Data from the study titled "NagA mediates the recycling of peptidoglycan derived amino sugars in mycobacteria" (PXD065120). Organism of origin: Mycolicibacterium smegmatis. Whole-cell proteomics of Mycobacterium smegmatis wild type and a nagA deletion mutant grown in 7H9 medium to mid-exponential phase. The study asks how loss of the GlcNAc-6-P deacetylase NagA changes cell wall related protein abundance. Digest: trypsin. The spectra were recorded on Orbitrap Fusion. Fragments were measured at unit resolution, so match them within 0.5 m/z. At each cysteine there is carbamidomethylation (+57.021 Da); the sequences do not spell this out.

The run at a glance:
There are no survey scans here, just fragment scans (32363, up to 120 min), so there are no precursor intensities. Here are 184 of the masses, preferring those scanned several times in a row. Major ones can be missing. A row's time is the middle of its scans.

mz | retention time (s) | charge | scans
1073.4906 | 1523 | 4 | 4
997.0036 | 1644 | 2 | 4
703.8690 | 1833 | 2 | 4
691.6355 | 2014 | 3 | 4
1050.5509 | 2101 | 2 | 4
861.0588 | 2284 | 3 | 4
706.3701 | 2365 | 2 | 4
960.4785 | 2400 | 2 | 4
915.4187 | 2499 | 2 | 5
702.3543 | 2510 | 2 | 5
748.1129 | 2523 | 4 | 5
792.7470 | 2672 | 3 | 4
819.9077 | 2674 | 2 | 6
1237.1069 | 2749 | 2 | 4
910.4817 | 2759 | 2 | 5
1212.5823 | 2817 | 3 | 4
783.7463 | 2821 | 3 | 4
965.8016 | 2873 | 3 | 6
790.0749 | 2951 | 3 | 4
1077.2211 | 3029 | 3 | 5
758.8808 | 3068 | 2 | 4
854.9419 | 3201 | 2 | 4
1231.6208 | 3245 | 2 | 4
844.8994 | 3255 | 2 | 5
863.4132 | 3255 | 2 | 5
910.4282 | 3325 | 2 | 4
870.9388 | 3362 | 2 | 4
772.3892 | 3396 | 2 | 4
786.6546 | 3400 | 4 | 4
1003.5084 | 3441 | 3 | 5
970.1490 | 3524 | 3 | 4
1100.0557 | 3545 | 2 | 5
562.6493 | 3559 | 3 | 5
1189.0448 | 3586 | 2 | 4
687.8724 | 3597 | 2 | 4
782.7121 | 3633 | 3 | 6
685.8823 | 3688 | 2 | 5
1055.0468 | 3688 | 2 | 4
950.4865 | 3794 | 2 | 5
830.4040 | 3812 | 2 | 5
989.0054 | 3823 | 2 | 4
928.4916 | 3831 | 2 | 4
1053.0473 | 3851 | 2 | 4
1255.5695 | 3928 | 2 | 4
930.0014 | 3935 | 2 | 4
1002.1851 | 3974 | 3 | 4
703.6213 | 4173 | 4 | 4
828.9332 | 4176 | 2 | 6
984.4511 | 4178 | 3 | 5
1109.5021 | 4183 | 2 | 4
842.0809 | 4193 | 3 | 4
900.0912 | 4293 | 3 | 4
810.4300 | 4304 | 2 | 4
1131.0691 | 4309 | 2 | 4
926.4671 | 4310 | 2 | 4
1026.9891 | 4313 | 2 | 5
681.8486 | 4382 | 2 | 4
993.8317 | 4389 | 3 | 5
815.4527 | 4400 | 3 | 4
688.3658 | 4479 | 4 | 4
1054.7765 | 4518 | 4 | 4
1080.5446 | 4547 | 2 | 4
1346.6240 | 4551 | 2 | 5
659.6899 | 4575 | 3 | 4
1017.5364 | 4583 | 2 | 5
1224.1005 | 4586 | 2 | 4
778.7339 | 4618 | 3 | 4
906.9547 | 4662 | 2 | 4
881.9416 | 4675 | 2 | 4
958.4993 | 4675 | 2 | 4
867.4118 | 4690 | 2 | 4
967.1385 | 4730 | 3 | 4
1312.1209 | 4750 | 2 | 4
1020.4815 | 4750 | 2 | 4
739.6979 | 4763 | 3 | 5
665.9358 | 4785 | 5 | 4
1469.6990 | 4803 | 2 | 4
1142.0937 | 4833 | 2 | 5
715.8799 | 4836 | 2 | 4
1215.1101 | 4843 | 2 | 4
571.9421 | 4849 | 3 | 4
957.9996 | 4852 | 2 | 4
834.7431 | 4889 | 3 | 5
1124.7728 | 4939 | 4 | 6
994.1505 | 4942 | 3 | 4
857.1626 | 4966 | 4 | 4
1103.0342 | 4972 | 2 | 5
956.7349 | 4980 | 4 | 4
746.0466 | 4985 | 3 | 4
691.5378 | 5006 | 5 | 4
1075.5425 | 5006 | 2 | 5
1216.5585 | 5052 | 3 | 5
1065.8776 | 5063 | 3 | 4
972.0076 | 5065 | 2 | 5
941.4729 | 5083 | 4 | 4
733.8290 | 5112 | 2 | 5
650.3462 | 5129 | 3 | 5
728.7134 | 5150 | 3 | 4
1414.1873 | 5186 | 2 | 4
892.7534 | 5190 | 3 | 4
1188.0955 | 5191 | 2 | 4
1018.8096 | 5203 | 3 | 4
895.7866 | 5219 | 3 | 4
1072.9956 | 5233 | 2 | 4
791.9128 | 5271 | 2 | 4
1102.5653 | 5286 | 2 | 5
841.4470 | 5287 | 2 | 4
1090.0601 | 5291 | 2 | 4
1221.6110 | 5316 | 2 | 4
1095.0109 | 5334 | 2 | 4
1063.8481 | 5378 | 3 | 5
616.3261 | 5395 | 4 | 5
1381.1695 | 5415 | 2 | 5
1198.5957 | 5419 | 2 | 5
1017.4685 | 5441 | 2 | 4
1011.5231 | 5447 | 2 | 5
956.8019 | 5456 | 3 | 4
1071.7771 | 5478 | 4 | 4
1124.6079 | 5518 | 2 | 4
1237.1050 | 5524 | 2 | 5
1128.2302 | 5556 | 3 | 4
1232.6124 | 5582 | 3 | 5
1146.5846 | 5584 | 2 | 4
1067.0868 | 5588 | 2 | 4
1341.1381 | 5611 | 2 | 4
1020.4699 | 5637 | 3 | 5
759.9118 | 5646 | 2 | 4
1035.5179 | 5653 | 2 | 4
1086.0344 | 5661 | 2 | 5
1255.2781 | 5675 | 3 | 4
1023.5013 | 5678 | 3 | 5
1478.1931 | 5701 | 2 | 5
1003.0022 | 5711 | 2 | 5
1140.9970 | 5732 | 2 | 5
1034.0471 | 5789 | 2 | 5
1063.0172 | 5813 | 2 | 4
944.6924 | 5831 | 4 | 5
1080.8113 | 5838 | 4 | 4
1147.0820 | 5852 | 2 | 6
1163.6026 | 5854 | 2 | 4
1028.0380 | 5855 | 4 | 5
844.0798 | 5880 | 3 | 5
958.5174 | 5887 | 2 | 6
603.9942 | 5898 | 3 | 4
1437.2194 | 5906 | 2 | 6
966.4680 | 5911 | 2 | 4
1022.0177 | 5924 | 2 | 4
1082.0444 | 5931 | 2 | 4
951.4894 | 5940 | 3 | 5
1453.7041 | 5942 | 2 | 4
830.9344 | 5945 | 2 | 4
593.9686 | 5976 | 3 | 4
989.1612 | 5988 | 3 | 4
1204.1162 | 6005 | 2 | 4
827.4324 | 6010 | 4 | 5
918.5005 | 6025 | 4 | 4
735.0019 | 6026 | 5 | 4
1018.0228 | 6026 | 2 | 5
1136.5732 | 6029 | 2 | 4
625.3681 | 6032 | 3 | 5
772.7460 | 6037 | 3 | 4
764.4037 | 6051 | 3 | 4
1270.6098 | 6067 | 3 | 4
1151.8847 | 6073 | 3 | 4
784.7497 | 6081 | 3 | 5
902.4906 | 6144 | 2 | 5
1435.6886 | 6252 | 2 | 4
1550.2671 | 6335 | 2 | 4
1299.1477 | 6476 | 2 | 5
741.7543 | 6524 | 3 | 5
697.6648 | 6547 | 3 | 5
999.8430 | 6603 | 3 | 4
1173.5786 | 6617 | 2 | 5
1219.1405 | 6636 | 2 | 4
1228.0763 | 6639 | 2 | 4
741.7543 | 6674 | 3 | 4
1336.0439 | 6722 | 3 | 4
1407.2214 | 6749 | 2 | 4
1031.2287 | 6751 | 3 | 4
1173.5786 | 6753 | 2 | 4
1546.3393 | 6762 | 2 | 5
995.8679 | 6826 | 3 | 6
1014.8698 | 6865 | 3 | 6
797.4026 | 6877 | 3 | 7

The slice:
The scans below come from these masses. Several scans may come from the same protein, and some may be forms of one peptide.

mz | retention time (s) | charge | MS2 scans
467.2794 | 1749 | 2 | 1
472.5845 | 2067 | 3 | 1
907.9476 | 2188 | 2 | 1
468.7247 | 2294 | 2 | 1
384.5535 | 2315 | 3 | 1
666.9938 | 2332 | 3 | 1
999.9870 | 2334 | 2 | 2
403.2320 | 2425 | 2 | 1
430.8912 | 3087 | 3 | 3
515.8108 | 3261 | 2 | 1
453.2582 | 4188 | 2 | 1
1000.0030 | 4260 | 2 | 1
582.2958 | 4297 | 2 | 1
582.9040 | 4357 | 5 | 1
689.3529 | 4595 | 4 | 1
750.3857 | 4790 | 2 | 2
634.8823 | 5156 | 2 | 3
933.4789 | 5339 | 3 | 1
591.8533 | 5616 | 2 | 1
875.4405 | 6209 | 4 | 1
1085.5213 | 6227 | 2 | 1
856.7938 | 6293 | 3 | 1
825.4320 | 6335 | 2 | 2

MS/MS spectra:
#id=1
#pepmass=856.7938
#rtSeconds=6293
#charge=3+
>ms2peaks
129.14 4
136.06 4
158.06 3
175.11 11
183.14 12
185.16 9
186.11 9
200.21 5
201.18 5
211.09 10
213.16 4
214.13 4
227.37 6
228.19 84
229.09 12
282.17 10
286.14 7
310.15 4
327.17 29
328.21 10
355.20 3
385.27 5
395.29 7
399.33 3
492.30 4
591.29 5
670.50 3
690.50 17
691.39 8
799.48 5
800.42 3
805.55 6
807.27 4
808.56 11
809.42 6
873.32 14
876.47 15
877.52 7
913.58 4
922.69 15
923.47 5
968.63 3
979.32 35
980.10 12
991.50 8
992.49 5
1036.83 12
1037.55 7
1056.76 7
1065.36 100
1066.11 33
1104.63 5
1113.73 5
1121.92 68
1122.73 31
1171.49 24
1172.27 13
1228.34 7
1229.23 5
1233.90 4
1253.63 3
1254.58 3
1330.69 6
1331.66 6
Leading candidate: LNVIGDLVEREPELDADVVFGIR
Assignment confidence: 99%
Source protein: Iron-containing redox enzyme family protein (MSMEG_1773, A0QTA7)
Fragment annotation: y1-NH3 (158.06), y1 (175.11), a2 (200.21), b2-NH3 (211.09), b2 (228.19), b3-NH3 (310.15), b3 (327.17), y4 (492.30), y5 (591.29), y6 (690.50), y6 13C (691.39), y14-H2O++ (799.48), y7 (805.55), y14++ (808.56), y15++ or b16-H2O++ (873.32), y8 (876.47), y8 13C (877.52), y16-H2O++ (913.58), y16++ (922.69), y17++ (979.32), y9 (991.50), y9 13C (992.49), y18++ (1036.83), y19++ (1065.36), y10 (1104.63), y20++ (1121.92), y21++ (1171.49), y22++ (1228.34), y12 (1330.69), y12 13C (1331.66)

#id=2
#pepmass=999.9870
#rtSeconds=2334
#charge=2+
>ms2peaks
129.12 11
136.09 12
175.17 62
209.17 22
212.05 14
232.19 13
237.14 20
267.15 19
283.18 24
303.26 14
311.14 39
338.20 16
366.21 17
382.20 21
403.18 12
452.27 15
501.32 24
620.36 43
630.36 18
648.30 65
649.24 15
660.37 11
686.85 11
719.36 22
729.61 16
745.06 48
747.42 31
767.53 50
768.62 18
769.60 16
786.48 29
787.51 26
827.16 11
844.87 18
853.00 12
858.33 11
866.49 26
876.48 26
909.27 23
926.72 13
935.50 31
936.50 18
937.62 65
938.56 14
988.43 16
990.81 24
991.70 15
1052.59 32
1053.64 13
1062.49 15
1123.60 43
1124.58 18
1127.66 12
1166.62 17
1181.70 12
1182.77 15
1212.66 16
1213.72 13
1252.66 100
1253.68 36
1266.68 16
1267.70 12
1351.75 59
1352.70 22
Leading candidate: FYAEHVEADAVHEQVVR
Assignment confidence: 99%
Source protein: Iron-containing redox enzyme family protein (MSMEG_1773, A0QTA7)
Fragment annotation: Y immonium (136.09), y1 (175.17), a2 (283.18), b2 (311.14), b3 (382.20), y4 (501.32), a5 (620.36), y5 (630.36), b5 (648.30), b5 13C (649.24), a6 (719.36), y13++ (745.06), b6 (747.42), y6 (767.53), y6 13C (768.62), y15++ (844.87), b7-H2O (858.33), y7 (866.49), b7 (876.48), y16++ (926.72), y8 (937.62), y8 13C (938.56), y9 (1052.59), y9 13C (1053.64), b9 (1062.49), y10 (1123.60), y10 13C (1124.58), y11 (1252.66), y11 13C (1253.68), y12 (1351.75), y12 13C (1352.70)

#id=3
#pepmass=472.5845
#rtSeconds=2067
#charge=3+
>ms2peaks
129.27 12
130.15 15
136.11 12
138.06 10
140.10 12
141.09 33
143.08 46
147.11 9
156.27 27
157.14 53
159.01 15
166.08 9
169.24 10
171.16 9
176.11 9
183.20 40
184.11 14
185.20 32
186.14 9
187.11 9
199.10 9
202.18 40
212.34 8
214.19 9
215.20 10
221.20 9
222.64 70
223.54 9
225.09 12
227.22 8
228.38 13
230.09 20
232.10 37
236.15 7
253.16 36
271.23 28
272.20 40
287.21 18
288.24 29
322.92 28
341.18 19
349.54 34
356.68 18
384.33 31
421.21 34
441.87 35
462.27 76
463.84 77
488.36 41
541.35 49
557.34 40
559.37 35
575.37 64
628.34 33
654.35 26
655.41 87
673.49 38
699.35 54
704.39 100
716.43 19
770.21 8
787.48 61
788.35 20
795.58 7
Leading candidate: RFATLDHLTEGR
Assignment confidence: 90%
Source protein: Xenobiotic compound monooxygenase, DszA family (MSMEI_1999, I7FA90)
Fragment annotation: y1-H2O (157.14), y2-H2O (214.19), y2-NH3 (215.20), y2 (232.10), b2-NH3 (287.21), y5++ (288.24), y6++ (356.68), b7++ (421.21), y4 (462.27), y5 (575.37), b6 (704.39)

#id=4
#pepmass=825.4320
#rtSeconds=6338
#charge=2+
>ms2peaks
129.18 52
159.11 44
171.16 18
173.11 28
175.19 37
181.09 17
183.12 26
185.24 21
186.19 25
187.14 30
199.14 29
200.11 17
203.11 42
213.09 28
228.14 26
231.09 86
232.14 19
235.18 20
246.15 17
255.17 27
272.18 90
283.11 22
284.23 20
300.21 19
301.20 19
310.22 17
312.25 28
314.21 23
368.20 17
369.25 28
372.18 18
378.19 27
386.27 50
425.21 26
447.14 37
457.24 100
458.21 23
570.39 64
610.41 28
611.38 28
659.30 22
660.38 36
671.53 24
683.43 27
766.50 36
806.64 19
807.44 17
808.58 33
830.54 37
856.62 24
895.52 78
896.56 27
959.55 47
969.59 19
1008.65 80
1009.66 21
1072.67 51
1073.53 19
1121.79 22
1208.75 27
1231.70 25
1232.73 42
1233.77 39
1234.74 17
Leading candidate: TEFSLLEM[Oxidation]LIANPR
Assignment confidence: 99%
Source protein: Response regulator MprA (mprA, A0R3I8)
Fragment annotation: y1 (175.19), a2 (203.11), b2-H2O (213.09), b2 (231.09), y2-NH3 (255.17), y2 (272.18), y3-H2O (368.20), y3-NH3 (369.25), b3 (378.19), y3 (386.27), b4-H2O (447.14), y4 (457.24), y4 13C (458.21), y5 (570.39), y6 (683.43), y7 (830.54), y8 (959.55), y9 (1072.67), y9 13C (1073.53)

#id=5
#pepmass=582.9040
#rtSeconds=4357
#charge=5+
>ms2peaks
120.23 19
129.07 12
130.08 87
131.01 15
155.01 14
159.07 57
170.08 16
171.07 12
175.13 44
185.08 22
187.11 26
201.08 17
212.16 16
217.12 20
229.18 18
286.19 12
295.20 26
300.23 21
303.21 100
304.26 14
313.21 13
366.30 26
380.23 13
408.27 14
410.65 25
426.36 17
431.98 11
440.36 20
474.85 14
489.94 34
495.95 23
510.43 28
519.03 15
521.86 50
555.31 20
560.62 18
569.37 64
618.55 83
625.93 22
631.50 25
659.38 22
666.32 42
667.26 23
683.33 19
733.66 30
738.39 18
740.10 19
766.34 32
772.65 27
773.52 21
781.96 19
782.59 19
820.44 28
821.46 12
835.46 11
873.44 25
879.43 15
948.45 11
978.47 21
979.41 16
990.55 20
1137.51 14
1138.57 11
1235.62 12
Leading candidate: TDAGFHHIVWALPGGTLFGIHQHDKR
Assignment confidence: 99%
Source protein: Glyoxalase/bleomycin resistance protein/dioxygenase (MSMEG_4313, A0R0A1)
Fragment annotation: F immonium (120.23), W immonium (159.07), y1 (175.13), b2 (217.12), y2-NH3 (286.19), y2 (303.21), b8++ (440.36), b9++ (489.94), y8++ or b14-H2O+++ (495.95), y14+++ (521.86), y4 (555.31), y9++ (569.37), b11++ (618.55), y10++ (625.93), y5 (683.33), y13++ (733.66), b7 (766.34), y14++ (781.96), y6 (820.44), y6 13C (821.46), b8 (879.43), b9 (978.47), b9 13C (979.41), y8 (990.55), y9 (1137.51), y9 13C (1138.57), b11 (1235.62)

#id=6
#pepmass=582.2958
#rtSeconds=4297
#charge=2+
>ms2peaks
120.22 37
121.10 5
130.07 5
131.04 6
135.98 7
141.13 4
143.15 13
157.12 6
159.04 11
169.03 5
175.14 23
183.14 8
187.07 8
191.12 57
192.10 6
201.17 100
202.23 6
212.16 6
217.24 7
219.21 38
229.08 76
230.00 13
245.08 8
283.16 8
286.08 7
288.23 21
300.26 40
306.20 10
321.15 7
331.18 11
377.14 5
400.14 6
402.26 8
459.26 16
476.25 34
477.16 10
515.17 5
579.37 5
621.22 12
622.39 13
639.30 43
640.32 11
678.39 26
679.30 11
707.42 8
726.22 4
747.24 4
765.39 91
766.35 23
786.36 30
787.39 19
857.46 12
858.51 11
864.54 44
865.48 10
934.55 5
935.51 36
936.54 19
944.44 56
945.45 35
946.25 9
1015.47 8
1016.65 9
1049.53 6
Leading candidate: DLAVSGPWYR
Assignment confidence: 99%
Source protein: Glyoxalase/bleomycin resistance protein/dioxygenase (MSMEG_4313, A0R0A1)
Fragment annotation: Y immonium (135.98), y1-H2O (157.12), W immonium (159.04), y1 (175.14), a2 (201.17), b2-NH3 (212.16), b2 (229.08), b3-NH3 (283.16), b3 (300.26), y2-NH3 (321.15), y8-H2O++ (459.26), y4 (621.22), b7-H2O (622.39), y5 (678.39), y5 13C (679.30), y6 (765.39), y6 13C (766.35), y7 (864.54), y7 13C (865.48), y8 (935.51), y8 13C (936.54)

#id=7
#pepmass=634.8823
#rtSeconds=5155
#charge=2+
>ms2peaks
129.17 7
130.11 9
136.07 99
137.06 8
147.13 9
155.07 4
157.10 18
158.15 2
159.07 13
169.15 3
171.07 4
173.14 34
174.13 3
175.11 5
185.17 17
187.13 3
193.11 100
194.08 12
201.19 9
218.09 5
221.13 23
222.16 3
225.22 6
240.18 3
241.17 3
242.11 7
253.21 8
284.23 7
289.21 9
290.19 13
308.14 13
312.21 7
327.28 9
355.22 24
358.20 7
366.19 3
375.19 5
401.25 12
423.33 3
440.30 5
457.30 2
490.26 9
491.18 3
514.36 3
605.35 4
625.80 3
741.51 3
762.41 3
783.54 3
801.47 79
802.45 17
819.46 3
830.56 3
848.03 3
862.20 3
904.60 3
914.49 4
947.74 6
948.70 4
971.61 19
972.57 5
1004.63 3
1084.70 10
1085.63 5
Leading candidate: AILGLPVDTTLR
Assignment confidence: 99%
Source protein: Formate-dependent phosphoribosylglycinamide formyltransferase (purT, A0R2Y2)
Fragment annotation: y1-H2O or a2 (157.10), y1 (175.11), b2 (185.17), a4 (327.28), b4 (355.22), y7++ (401.25), a5 (440.30), y4 (490.26), y4 13C (491.18), y5 (605.35), y7-H2O (783.54), y7 (801.47), y7 13C (802.45), y8 (914.49), y9 (971.61), y9 13C (972.57), y10 (1084.70), y10 13C (1085.63)

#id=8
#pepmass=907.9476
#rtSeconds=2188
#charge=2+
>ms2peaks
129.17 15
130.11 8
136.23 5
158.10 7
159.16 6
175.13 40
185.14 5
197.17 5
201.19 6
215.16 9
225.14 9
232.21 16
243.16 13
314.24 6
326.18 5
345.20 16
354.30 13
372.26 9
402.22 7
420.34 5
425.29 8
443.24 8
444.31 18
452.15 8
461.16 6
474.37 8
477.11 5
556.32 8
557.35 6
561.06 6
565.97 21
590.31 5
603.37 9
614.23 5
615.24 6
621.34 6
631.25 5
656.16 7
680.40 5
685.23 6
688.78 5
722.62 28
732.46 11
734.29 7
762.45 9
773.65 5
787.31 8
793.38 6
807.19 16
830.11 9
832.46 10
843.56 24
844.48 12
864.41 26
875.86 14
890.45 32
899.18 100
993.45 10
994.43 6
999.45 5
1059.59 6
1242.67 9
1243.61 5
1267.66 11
Leading candidate: ELEAIENEGAREEAVR
Assignment confidence: 99%
Source protein: Propionyl-CoA carboxylase (MSMEI_6399, I7FNF9)
Fragment annotation: y1-NH3 (158.10), y1 (175.13), a2 (215.16), b2-H2O (225.14), b2 (243.16), y3 (345.20), b3-H2O (354.30), b3 (372.26), b4-H2O (425.29), b4 (443.24), y8++ (444.31), y4 (474.37), b5 (556.32), y10++ (565.97), y5 (603.37), y11-H2O++ (621.34), b6 (685.23), y13++ (722.62), y15++ (843.56), p-H2O++ (899.18), y9-NH3 (999.45), y11-NH3 (1242.67), y11-NH3 13C (1243.61)

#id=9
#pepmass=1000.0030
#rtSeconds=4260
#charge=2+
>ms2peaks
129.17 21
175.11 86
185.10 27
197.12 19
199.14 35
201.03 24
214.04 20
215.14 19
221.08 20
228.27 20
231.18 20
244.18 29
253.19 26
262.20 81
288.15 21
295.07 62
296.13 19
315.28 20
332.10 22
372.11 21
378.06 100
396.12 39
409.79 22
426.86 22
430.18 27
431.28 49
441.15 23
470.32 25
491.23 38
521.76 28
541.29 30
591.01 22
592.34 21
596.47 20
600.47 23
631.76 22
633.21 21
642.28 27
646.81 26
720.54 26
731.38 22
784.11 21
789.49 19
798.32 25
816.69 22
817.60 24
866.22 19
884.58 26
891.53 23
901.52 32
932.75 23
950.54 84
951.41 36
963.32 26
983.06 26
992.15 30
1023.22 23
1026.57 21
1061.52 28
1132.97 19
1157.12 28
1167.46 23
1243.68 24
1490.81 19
Leading candidate: M[Oxidation]M[Oxidation]TIPTTLQPPLPDAQGR
Assignment confidence: 99%
Source protein: Iron-containing redox enzyme family protein (MSMEG_1773, A0QTA7)
Fragment annotation: y1 (175.11), y2-H2O (214.04), b2 (295.07), b3-H2O (378.06), b3 (396.12), y4 (431.28), b4-H2O (491.23), y11++ (596.47), y12++ (646.81), y9 (950.54), y9 13C (951.41), y10-NH3 (1061.52), b11 (1243.68), y14 (1490.81)

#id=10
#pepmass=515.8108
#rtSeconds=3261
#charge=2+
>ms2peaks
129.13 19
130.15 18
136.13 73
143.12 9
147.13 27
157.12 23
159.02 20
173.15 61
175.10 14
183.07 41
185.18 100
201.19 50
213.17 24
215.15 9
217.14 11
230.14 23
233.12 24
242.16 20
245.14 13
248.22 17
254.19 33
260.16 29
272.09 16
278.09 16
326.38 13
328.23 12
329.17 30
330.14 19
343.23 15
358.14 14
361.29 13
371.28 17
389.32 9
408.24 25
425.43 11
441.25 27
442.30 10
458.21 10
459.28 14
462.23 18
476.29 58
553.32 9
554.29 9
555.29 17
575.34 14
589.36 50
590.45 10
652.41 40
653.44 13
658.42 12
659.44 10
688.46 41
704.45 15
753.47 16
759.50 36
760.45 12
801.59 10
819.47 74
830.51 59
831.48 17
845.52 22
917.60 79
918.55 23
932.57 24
Leading candidate: ISAAVISELK
Assignment confidence: 99%
Source protein: Iron-containing redox enzyme family protein (MSMEG_1773, A0QTA7)
Fragment annotation: y1-H2O (129.13), y1 (147.13), a2 (173.15), b2-H2O (183.07), b2 (201.19), y2-H2O (242.16), b3-H2O (254.19), y2 (260.16), b3 (272.09), b4 (343.23), y3-H2O or y7-H2O++ (371.28), y3 (389.32), y4-NH3 or y9++ (459.28), y4 (476.29), b6 (555.29), y5 (589.36), y5 13C (590.45), y6 (688.46), b8-H2O (753.47), y7 (759.50), y7 13C (760.45), y8 (830.51), y8 13C (831.48), y9 (917.60), y9 13C (918.55)

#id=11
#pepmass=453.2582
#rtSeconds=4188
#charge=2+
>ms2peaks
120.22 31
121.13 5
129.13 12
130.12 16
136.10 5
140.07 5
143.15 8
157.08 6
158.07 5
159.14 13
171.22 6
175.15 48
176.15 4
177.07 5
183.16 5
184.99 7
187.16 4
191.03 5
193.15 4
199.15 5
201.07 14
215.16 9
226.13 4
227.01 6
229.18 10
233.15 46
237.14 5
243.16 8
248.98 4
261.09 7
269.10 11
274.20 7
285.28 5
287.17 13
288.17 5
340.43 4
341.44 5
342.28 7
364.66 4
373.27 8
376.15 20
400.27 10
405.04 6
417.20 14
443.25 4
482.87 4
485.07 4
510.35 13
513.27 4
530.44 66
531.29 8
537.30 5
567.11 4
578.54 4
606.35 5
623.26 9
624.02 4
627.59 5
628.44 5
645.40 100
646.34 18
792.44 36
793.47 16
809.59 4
Leading candidate: LFDLIER
Assignment confidence: 99%
Source protein: Propionyl-CoA carboxylase (MSMEI_6399, I7FNF9)
Fragment annotation: F immonium (120.22), y1 (175.15), a2 (233.15), b2-H2O (243.16), b2 (261.09), y2-NH3 (287.17), b3 (376.15), y3-NH3 (400.27), y3 (417.20), y4 (530.44), y4 13C (531.29), y5 (645.40), y5 13C (646.34), y6 (792.44), y6 13C (793.47)

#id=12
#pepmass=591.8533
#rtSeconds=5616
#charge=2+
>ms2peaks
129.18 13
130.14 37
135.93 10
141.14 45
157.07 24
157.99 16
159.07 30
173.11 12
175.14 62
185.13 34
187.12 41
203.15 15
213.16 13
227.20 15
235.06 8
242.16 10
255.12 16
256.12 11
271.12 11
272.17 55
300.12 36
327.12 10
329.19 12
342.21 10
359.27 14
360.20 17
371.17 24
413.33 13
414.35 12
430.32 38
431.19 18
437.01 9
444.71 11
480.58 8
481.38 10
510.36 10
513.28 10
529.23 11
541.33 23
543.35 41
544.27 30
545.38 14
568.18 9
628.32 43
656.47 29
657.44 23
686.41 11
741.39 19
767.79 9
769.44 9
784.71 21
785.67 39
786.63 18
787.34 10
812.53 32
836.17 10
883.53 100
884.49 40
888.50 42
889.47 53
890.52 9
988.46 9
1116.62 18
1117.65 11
Leading candidate: LWAALSGLVPR
Assignment confidence: 99%
Source protein: Propionyl-CoA carboxylase (MSMEI_6399, I7FNF9)
Fragment annotation: y1-H2O (157.07), W immonium (159.07), y1 (175.14), y2-NH3 (255.12), y5++ (271.12), y2 or a2 (272.17), b2 (300.12), b3 or y3 (371.17), y5 (541.33), y6 (628.32), y7 (741.39), y8 (812.53), y9 (883.53), y9 13C (884.49)

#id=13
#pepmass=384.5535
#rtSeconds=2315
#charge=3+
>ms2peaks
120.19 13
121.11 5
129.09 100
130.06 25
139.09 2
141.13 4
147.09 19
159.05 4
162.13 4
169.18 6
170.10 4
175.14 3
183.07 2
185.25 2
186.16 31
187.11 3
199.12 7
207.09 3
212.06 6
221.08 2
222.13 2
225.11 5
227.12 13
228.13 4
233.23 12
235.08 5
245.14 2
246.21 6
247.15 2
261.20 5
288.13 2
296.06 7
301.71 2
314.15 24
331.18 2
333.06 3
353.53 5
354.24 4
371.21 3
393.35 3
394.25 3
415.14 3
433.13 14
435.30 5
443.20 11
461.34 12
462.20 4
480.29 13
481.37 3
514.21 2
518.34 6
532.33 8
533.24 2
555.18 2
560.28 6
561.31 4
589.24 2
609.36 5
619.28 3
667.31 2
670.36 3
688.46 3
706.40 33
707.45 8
Leading candidate: LFGKPESFVK
Assignment confidence: 99%
Source protein: Formate-dependent phosphoribosylglycinamide formyltransferase (purT, A0R2Y2)
Fragment annotation: F immonium (120.19), y1-H2O (129.09), y1 (147.09), a2 (233.23), y2 (246.21), b2 (261.20), y3 (393.35), y4 (480.29), y4 13C (481.37), y5 (609.36), y6 (706.40), y6 13C (707.45)

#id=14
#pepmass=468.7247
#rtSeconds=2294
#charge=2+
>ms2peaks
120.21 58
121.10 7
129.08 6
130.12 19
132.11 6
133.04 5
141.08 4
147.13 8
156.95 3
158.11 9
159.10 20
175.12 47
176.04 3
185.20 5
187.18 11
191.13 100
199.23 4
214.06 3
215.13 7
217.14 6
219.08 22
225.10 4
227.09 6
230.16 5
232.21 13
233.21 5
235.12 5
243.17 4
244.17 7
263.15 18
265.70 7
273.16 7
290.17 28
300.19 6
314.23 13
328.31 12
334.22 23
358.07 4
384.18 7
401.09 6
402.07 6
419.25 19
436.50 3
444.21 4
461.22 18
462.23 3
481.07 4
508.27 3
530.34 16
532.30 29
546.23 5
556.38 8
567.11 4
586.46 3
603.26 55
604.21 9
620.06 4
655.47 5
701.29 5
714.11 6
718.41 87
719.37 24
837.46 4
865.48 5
Leading candidate: AFDALEDR
Assignment confidence: 99%
Source protein: Iron-containing redox enzyme family protein (MSMEG_1773, A0QTA7)
Fragment annotation: F immonium (120.21), y1-NH3 (158.11), y1 (175.12), a2 (191.13), b2 (219.08), y2-NH3 (273.16), y2 (290.17), b3 (334.22), y3 (419.25), y4 (532.30), y5 (603.26), y5 13C (604.21), y6-NH3 (701.29), y6 (718.41), y6 13C (719.37), y7 (865.48)

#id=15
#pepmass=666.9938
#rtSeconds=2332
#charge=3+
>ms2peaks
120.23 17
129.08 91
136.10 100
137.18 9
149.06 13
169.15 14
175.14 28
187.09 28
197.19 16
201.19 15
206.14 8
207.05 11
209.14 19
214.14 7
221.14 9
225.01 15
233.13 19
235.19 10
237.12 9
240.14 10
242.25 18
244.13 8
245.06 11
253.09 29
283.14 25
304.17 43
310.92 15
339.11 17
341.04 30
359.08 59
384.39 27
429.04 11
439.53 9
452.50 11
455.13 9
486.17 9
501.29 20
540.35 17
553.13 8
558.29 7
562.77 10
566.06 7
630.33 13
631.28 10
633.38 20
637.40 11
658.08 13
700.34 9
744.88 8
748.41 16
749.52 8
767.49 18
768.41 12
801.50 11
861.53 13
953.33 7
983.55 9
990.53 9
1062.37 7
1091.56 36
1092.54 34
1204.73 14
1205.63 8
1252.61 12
The same neutral mass as scan 2, at another charge and at about the same time. Shared peaks include that scan's b9, y1, y4, y5, y6, y11 and y13++.
Leading candidate: FYAEHVEADAVHEQVVR
Assignment confidence: 99%
Source protein: Iron-containing redox enzyme family protein (MSMEG_1773, A0QTA7)
Fragment annotation: Y immonium (136.10), y1 (175.14), y3++ (187.09), a2 (283.14), y6++ (384.39), y4 (501.29), b10-H2O++ (558.29), y10++ (562.77), y5 (630.33), y13++ (744.88), y6 (767.49), b9 (1062.37), y11 (1252.61)

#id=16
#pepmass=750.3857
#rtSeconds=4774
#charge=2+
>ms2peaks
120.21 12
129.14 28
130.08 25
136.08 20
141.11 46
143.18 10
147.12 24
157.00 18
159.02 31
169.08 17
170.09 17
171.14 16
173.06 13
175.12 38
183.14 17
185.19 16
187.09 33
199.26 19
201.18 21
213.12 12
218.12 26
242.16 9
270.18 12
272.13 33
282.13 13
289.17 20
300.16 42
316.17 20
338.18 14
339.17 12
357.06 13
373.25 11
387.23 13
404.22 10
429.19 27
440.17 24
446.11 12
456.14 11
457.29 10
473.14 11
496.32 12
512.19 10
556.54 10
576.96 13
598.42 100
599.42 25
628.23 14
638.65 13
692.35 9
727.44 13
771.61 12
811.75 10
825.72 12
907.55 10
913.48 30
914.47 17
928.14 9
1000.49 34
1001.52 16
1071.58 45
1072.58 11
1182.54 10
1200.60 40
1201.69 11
Leading candidate: LWEASWEPGAVVR
Assignment confidence: 99%
Source protein: Xenobiotic compound monooxygenase, DszA family (MSMEI_1999, I7FA90)
Fragment annotation: W immonium (159.02), y1 (175.12), a2 (272.13), b2-H2O (282.13), b2 (300.16), y3 (373.25), b3 (429.19), y6 (598.42), y6 13C (599.42), y7 (727.44), y8 (913.48), y8 13C (914.47), y9 (1000.49), y9 13C (1001.52), y10 (1071.58), y10 13C (1072.58), y11-H2O (1182.54), y11 (1200.60), y11 13C (1201.69)

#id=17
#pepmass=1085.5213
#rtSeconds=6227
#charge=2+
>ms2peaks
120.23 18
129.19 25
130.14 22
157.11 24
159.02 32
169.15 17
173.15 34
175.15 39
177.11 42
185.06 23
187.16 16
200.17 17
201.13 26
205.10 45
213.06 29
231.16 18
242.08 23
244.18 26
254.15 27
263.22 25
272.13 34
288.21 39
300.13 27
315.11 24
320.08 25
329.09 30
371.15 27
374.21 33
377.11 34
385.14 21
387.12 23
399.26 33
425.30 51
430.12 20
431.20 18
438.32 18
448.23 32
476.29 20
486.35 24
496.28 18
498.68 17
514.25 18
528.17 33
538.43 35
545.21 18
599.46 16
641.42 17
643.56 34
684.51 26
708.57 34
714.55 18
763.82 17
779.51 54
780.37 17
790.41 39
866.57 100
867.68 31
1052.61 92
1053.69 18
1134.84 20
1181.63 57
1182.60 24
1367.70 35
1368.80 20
Leading candidate: GFDGVDPDWEWSAGLLHLR
Assignment confidence: 99%
Source protein: Iron-containing redox enzyme family protein (MSMEG_1773, A0QTA7)
Fragment annotation: F immonium (120.23), y1-H2O (157.11), W immonium (159.02), y1 (175.15), a2 (177.11), b2-H2O (187.16), b2 (205.10), y2 (288.21), b3 (320.08), b4 (377.11), y3 (425.30), a5 (448.23), b5 (476.29), y4 (538.43), y11++ (684.51), y6 (708.57), y7 (779.51), y7 13C (780.37), y13++ (790.41), y8 (866.57), y8 13C (867.68), y9 (1052.61), y9 13C (1053.69), y10 (1181.63), y10 13C (1182.60), y11 (1367.70), y11 13C (1368.80)

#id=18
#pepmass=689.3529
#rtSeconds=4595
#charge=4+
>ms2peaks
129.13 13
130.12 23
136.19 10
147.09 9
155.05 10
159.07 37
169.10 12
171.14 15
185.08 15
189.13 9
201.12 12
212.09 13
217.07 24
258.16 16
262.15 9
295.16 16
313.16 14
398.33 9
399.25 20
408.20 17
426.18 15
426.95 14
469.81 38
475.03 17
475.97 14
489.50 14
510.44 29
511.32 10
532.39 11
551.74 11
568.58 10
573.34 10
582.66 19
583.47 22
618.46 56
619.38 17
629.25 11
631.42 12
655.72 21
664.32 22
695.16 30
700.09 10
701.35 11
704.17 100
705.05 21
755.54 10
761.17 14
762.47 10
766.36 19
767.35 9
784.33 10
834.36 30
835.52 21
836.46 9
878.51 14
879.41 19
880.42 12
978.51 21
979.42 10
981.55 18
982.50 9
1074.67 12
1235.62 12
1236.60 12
Compared with scan 5, this peptide measures about 156.10 Da lighter. The peaks in common include scan 5's b2, b7, b8, b9, b11 and b11++. Shifted by that mass: scan 5's y2 to 147.09 (y1 here), y4 to 399.25 (y3 here), y6 to 664.32 (y5 here), y8 to 834.36 (y7 here), y9 to 981.55 (y8 here).
Leading candidate: TDAGFHHIVWALPGGTLFGIHQHDK
Assignment confidence: 99%
Source protein: Glyoxalase/bleomycin resistance protein/dioxygenase (MSMEG_4313, A0R0A1)
Fragment annotation: y1-H2O (129.13), y1-NH3 (130.12), y1 (147.09), W immonium (159.07), a2 (189.13), b2 (217.07), y2 (262.15), y3 (399.25), y13+++ (469.81), b11++ (618.46), b6 (629.25), y5 (664.32), y13-H2O++ (695.16), y13++ (704.17), b7 (766.36), b7 13C (767.35), y7 (834.36), y7 13C (835.52), b17-H2O++ (878.51), b8 (879.41), b8 13C (880.42), b9 (978.51), b9 13C (979.42), y8 (981.55), y8 13C (982.50), b11 (1235.62)

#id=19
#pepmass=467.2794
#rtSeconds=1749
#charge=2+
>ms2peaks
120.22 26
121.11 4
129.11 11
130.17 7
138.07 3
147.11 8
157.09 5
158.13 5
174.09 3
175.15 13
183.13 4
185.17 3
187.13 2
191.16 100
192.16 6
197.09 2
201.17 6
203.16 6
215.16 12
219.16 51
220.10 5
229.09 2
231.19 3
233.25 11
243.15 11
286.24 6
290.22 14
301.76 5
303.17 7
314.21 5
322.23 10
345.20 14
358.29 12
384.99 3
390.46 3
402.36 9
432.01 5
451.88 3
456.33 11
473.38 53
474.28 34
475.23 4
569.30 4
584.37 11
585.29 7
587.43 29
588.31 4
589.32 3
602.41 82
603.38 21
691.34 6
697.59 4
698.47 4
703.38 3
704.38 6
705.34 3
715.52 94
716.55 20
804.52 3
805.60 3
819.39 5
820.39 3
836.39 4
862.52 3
Leading candidate: AFLEAVRK
Assignment confidence: 99%
Source protein: Iron-containing redox enzyme family protein (MSMEG_1773, A0QTA7)
Fragment annotation: F immonium (120.22), y1-H2O (129.11), y1 (147.11), a2 (191.16), b2-H2O (201.17), b2 (219.16), y2-NH3 (286.24), y5++ (301.76), y2 (303.17), b3-H2O (314.21), y6++ (358.29), y3 (402.36), y4-NH3 (456.33), y4 (473.38), y5-H2O (584.37), y5 (602.41), y5 13C (603.38), y6-NH3 (698.47), y6 (715.52), y6 13C (716.55), y7 (862.52)

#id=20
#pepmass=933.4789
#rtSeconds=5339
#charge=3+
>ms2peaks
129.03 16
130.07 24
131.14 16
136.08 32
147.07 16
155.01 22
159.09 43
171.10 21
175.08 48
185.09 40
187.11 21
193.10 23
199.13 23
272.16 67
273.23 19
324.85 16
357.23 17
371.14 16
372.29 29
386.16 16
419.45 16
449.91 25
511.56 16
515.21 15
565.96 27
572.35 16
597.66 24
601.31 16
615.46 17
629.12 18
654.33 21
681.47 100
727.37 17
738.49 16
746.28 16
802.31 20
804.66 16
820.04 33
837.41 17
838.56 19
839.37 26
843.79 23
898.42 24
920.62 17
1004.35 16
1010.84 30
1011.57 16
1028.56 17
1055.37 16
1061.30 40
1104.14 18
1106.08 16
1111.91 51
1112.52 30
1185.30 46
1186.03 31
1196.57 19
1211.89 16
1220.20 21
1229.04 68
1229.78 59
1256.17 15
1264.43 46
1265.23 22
Leading candidate: SALASFTTAERPWTAGELAHEIGLGGR
Assignment confidence: 90%
Source protein: Xenobiotic compound monooxygenase, DszA family (MSMEI_1999, I7FA90)
Fragment annotation: y1 (175.08), b3 (272.16), y6 (572.35), y8 (838.56), y19++ (1010.84), y20++ (1061.30), y21++ (1111.91), y22++ (1185.30), y23++ (1229.04), y24++ (1264.43)

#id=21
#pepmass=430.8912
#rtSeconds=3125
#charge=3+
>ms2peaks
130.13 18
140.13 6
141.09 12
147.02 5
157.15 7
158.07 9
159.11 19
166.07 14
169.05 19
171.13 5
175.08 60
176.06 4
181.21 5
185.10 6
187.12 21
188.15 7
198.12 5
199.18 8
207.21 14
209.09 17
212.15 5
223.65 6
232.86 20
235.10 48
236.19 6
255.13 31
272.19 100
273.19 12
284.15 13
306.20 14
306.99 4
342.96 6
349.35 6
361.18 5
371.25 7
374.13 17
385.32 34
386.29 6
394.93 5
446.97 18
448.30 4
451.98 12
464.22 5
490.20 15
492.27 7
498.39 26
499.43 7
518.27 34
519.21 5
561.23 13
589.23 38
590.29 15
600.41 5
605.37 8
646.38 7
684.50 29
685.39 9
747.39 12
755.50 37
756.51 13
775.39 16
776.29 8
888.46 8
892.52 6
Leading candidate: EGDPHAWLIPR
Assignment confidence: 99%
Source protein: Iron-containing redox enzyme family protein (MSMEG_1773, A0QTA7)
Fragment annotation: y1-H2O (157.15), y1-NH3 (158.07), W immonium (159.11), b2-H2O (169.05), y1 (175.08), b2 (187.12), y2 (272.19), b3-H2O (284.15), y5++ (342.96), y3 (385.32), y3 13C (386.29), y7++ (446.97), y4 (498.39), y4 13C (499.43), b5-H2O (518.27), b5-H2O 13C (519.21), b6-H2O (589.23), b6-H2O 13C (590.29), y5 (684.50), y5 13C (685.39), y6 (755.50), y6 13C (756.51), b7-H2O (775.39), b7-H2O 13C (776.29), b8-H2O (888.46), y7 (892.52)

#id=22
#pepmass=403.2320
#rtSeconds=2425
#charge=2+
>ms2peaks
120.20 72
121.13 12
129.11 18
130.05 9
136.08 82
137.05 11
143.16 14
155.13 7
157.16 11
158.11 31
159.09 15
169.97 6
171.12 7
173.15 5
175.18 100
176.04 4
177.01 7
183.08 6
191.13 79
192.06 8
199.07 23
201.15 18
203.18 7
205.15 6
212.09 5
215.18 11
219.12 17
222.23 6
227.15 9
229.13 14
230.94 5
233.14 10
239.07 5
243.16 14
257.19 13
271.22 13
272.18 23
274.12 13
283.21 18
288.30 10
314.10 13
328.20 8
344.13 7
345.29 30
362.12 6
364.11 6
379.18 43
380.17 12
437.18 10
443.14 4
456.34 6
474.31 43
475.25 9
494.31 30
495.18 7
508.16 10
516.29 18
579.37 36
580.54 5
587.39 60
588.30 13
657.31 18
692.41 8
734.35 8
Relative to scan 19, this peptide measures about 128.09 Da lighter. Shared peaks include scan 19's b2. Shifted by that mass: that scan's y2 to 175.18 (y1 here), y3 to 274.12 (y2 here), y4 to 345.29 (y3 here), y5 to 474.31 (y4 here), y6 to 587.39 (y5 here).
Leading candidate: AFLEAVR
Assignment confidence: 99%
Source protein: Iron-containing redox enzyme family protein (MSMEG_1773, A0QTA7)
Fragment annotation: F immonium (120.20), y1-H2O (157.16), y1-NH3 (158.11), y1 (175.18), a2 (191.13), b2-H2O (201.15), b2 (219.12), y2-NH3 (257.19), y2 (274.12), y3-NH3 (328.20), y3 (345.29), y4-H2O (456.34), y4 (474.31), y4 13C (475.25), y5 (587.39), y5 13C (588.30)

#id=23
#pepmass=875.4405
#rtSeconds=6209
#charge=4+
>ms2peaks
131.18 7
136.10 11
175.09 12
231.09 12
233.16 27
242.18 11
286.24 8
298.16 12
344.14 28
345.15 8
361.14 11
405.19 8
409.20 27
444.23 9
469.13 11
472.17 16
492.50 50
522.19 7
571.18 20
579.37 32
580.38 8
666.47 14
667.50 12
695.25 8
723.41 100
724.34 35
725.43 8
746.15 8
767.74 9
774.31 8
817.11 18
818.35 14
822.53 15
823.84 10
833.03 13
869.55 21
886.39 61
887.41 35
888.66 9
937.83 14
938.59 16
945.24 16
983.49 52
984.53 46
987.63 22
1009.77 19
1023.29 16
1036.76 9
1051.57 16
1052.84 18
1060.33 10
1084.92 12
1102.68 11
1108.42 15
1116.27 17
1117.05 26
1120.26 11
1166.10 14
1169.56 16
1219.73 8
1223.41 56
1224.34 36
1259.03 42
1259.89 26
Leading candidate: DDLQVWQNRLDELGIAHGGIVDAPYGSGLSFR
Assignment confidence: 99%
Source protein: Glyoxalase/bleomycin resistance protein/dioxygenase (MSMEG_4313, A0R0A1)
Fragment annotation: Y immonium (136.10), y1 (175.09), b2 (231.09), b5++ (286.24), b3 (344.14), y3 (409.20), b4 (472.17), y9++ (492.50), y4 (522.19), b5 (571.18), y5 (579.37), y5 13C (580.38), y6 (666.47), y7 (723.41), y7 13C (724.34), y16++ (817.11), y8 (886.39), y8 13C (887.41), y19++ (937.83), b26+++ (945.24), y9 (983.49), y29+++ (1052.84), y22++ or b20++ (1116.27), y11 (1169.56), b22++ (1223.41), b23++ (1259.03)

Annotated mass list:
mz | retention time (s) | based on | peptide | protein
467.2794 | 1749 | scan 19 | AFLEAVRK | Iron-containing redox enzyme family protein (A0QTA7)
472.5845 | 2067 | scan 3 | RFATLDHLTEGR | Xenobiotic compound monooxygenase, DszA family (I7FA90)
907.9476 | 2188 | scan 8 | ELEAIENEGAREEAVR | Propionyl-CoA carboxylase (I7FNF9)
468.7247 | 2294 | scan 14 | AFDALEDR | Iron-containing redox enzyme family protein (A0QTA7)
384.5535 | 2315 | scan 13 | LFGKPESFVK | purT
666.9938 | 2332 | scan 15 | FYAEHVEADAVHEQVVR | Iron-containing redox enzyme family protein (A0QTA7)
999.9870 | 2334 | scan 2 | FYAEHVEADAVHEQVVR | Iron-containing redox enzyme family protein (A0QTA7)
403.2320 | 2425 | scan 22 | AFLEAVR | Iron-containing redox enzyme family protein (A0QTA7)
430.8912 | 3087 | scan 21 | EGDPHAWLIPR | Iron-containing redox enzyme family protein (A0QTA7)
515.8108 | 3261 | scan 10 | ISAAVISELK | Iron-containing redox enzyme family protein (A0QTA7)
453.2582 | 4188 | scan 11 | LFDLIER | Propionyl-CoA carboxylase (I7FNF9)
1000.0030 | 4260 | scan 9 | M[Oxidation]M[Oxidation]TIPTTLQPPLPDAQGR | Iron-containing redox enzyme family protein (A0QTA7)
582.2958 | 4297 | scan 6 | DLAVSGPWYR | Glyoxalase/bleomycin resistance protein/dioxygenase (A0R0A1)
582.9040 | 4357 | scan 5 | TDAGFHHIVWALPGGTLFGIHQHDKR | Glyoxalase/bleomycin resistance protein/dioxygenase (A0R0A1)
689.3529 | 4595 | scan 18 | TDAGFHHIVWALPGGTLFGIHQHDK | Glyoxalase/bleomycin resistance protein/dioxygenase (A0R0A1)
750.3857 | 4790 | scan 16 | LWEASWEPGAVVR | Xenobiotic compound monooxygenase, DszA family (I7FA90)
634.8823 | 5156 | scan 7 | AILGLPVDTTLR | purT
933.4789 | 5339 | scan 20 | SALASFTTAERPWTAGELAHEIGLGGR | Xenobiotic compound monooxygenase, DszA family (I7FA90)
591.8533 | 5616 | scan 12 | LWAALSGLVPR | Propionyl-CoA carboxylase (I7FNF9)
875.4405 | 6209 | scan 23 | DDLQVWQNRLDELGIAHGGIVDAPYGSGLSFR | Glyoxalase/bleomycin resistance protein/dioxygenase (A0R0A1)
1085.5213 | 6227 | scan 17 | GFDGVDPDWEWSAGLLHLR | Iron-containing redox enzyme family protein (A0QTA7)
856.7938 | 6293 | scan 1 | LNVIGDLVEREPELDADVVFGIR | Iron-containing redox enzyme family protein (A0QTA7)
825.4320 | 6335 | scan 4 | TEFSLLEM[Oxidation]LIANPR | mprA

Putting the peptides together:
- Scans 1, 2, 9, 10, 14, 15, 17, 19, 21 and 22: 9 peptides of Iron-containing redox enzyme family protein (MSMEG_1773, A0QTA7). These scans cover residues 1-28, 67-85, 91-98, 153-163 and 271-318 of its 340 residues.
- Scans 3, 16 and 20: 3 peptides of Xenobiotic compound monooxygenase, DszA family (MSMEI_1999, I7FA90). These scans cover residues 117-128, 170-182 and 338-364 of its 454 residues.
- Scans 5, 6, 18 and 23: 4 peptides of Glyoxalase/bleomycin resistance protein/dioxygenase (MSMEG_4313, A0R0A1). These scans cover residues 23-32, 45-70 and 94-125 of its 138 residues.
- Scans 7 and 13: 2 peptides of Formate-dependent phosphoribosylglycinamide formyltransferase (purT, A0R2Y2). These scans cover residues 313-324 and 359-368 of its 400 residues.
- Scans 8, 11 and 12: 3 peptides of Propionyl-CoA carboxylase (MSMEI_6399, I7FNF9). These scans cover residues 122-128, 162-172 and 446-461 of its 517 residues.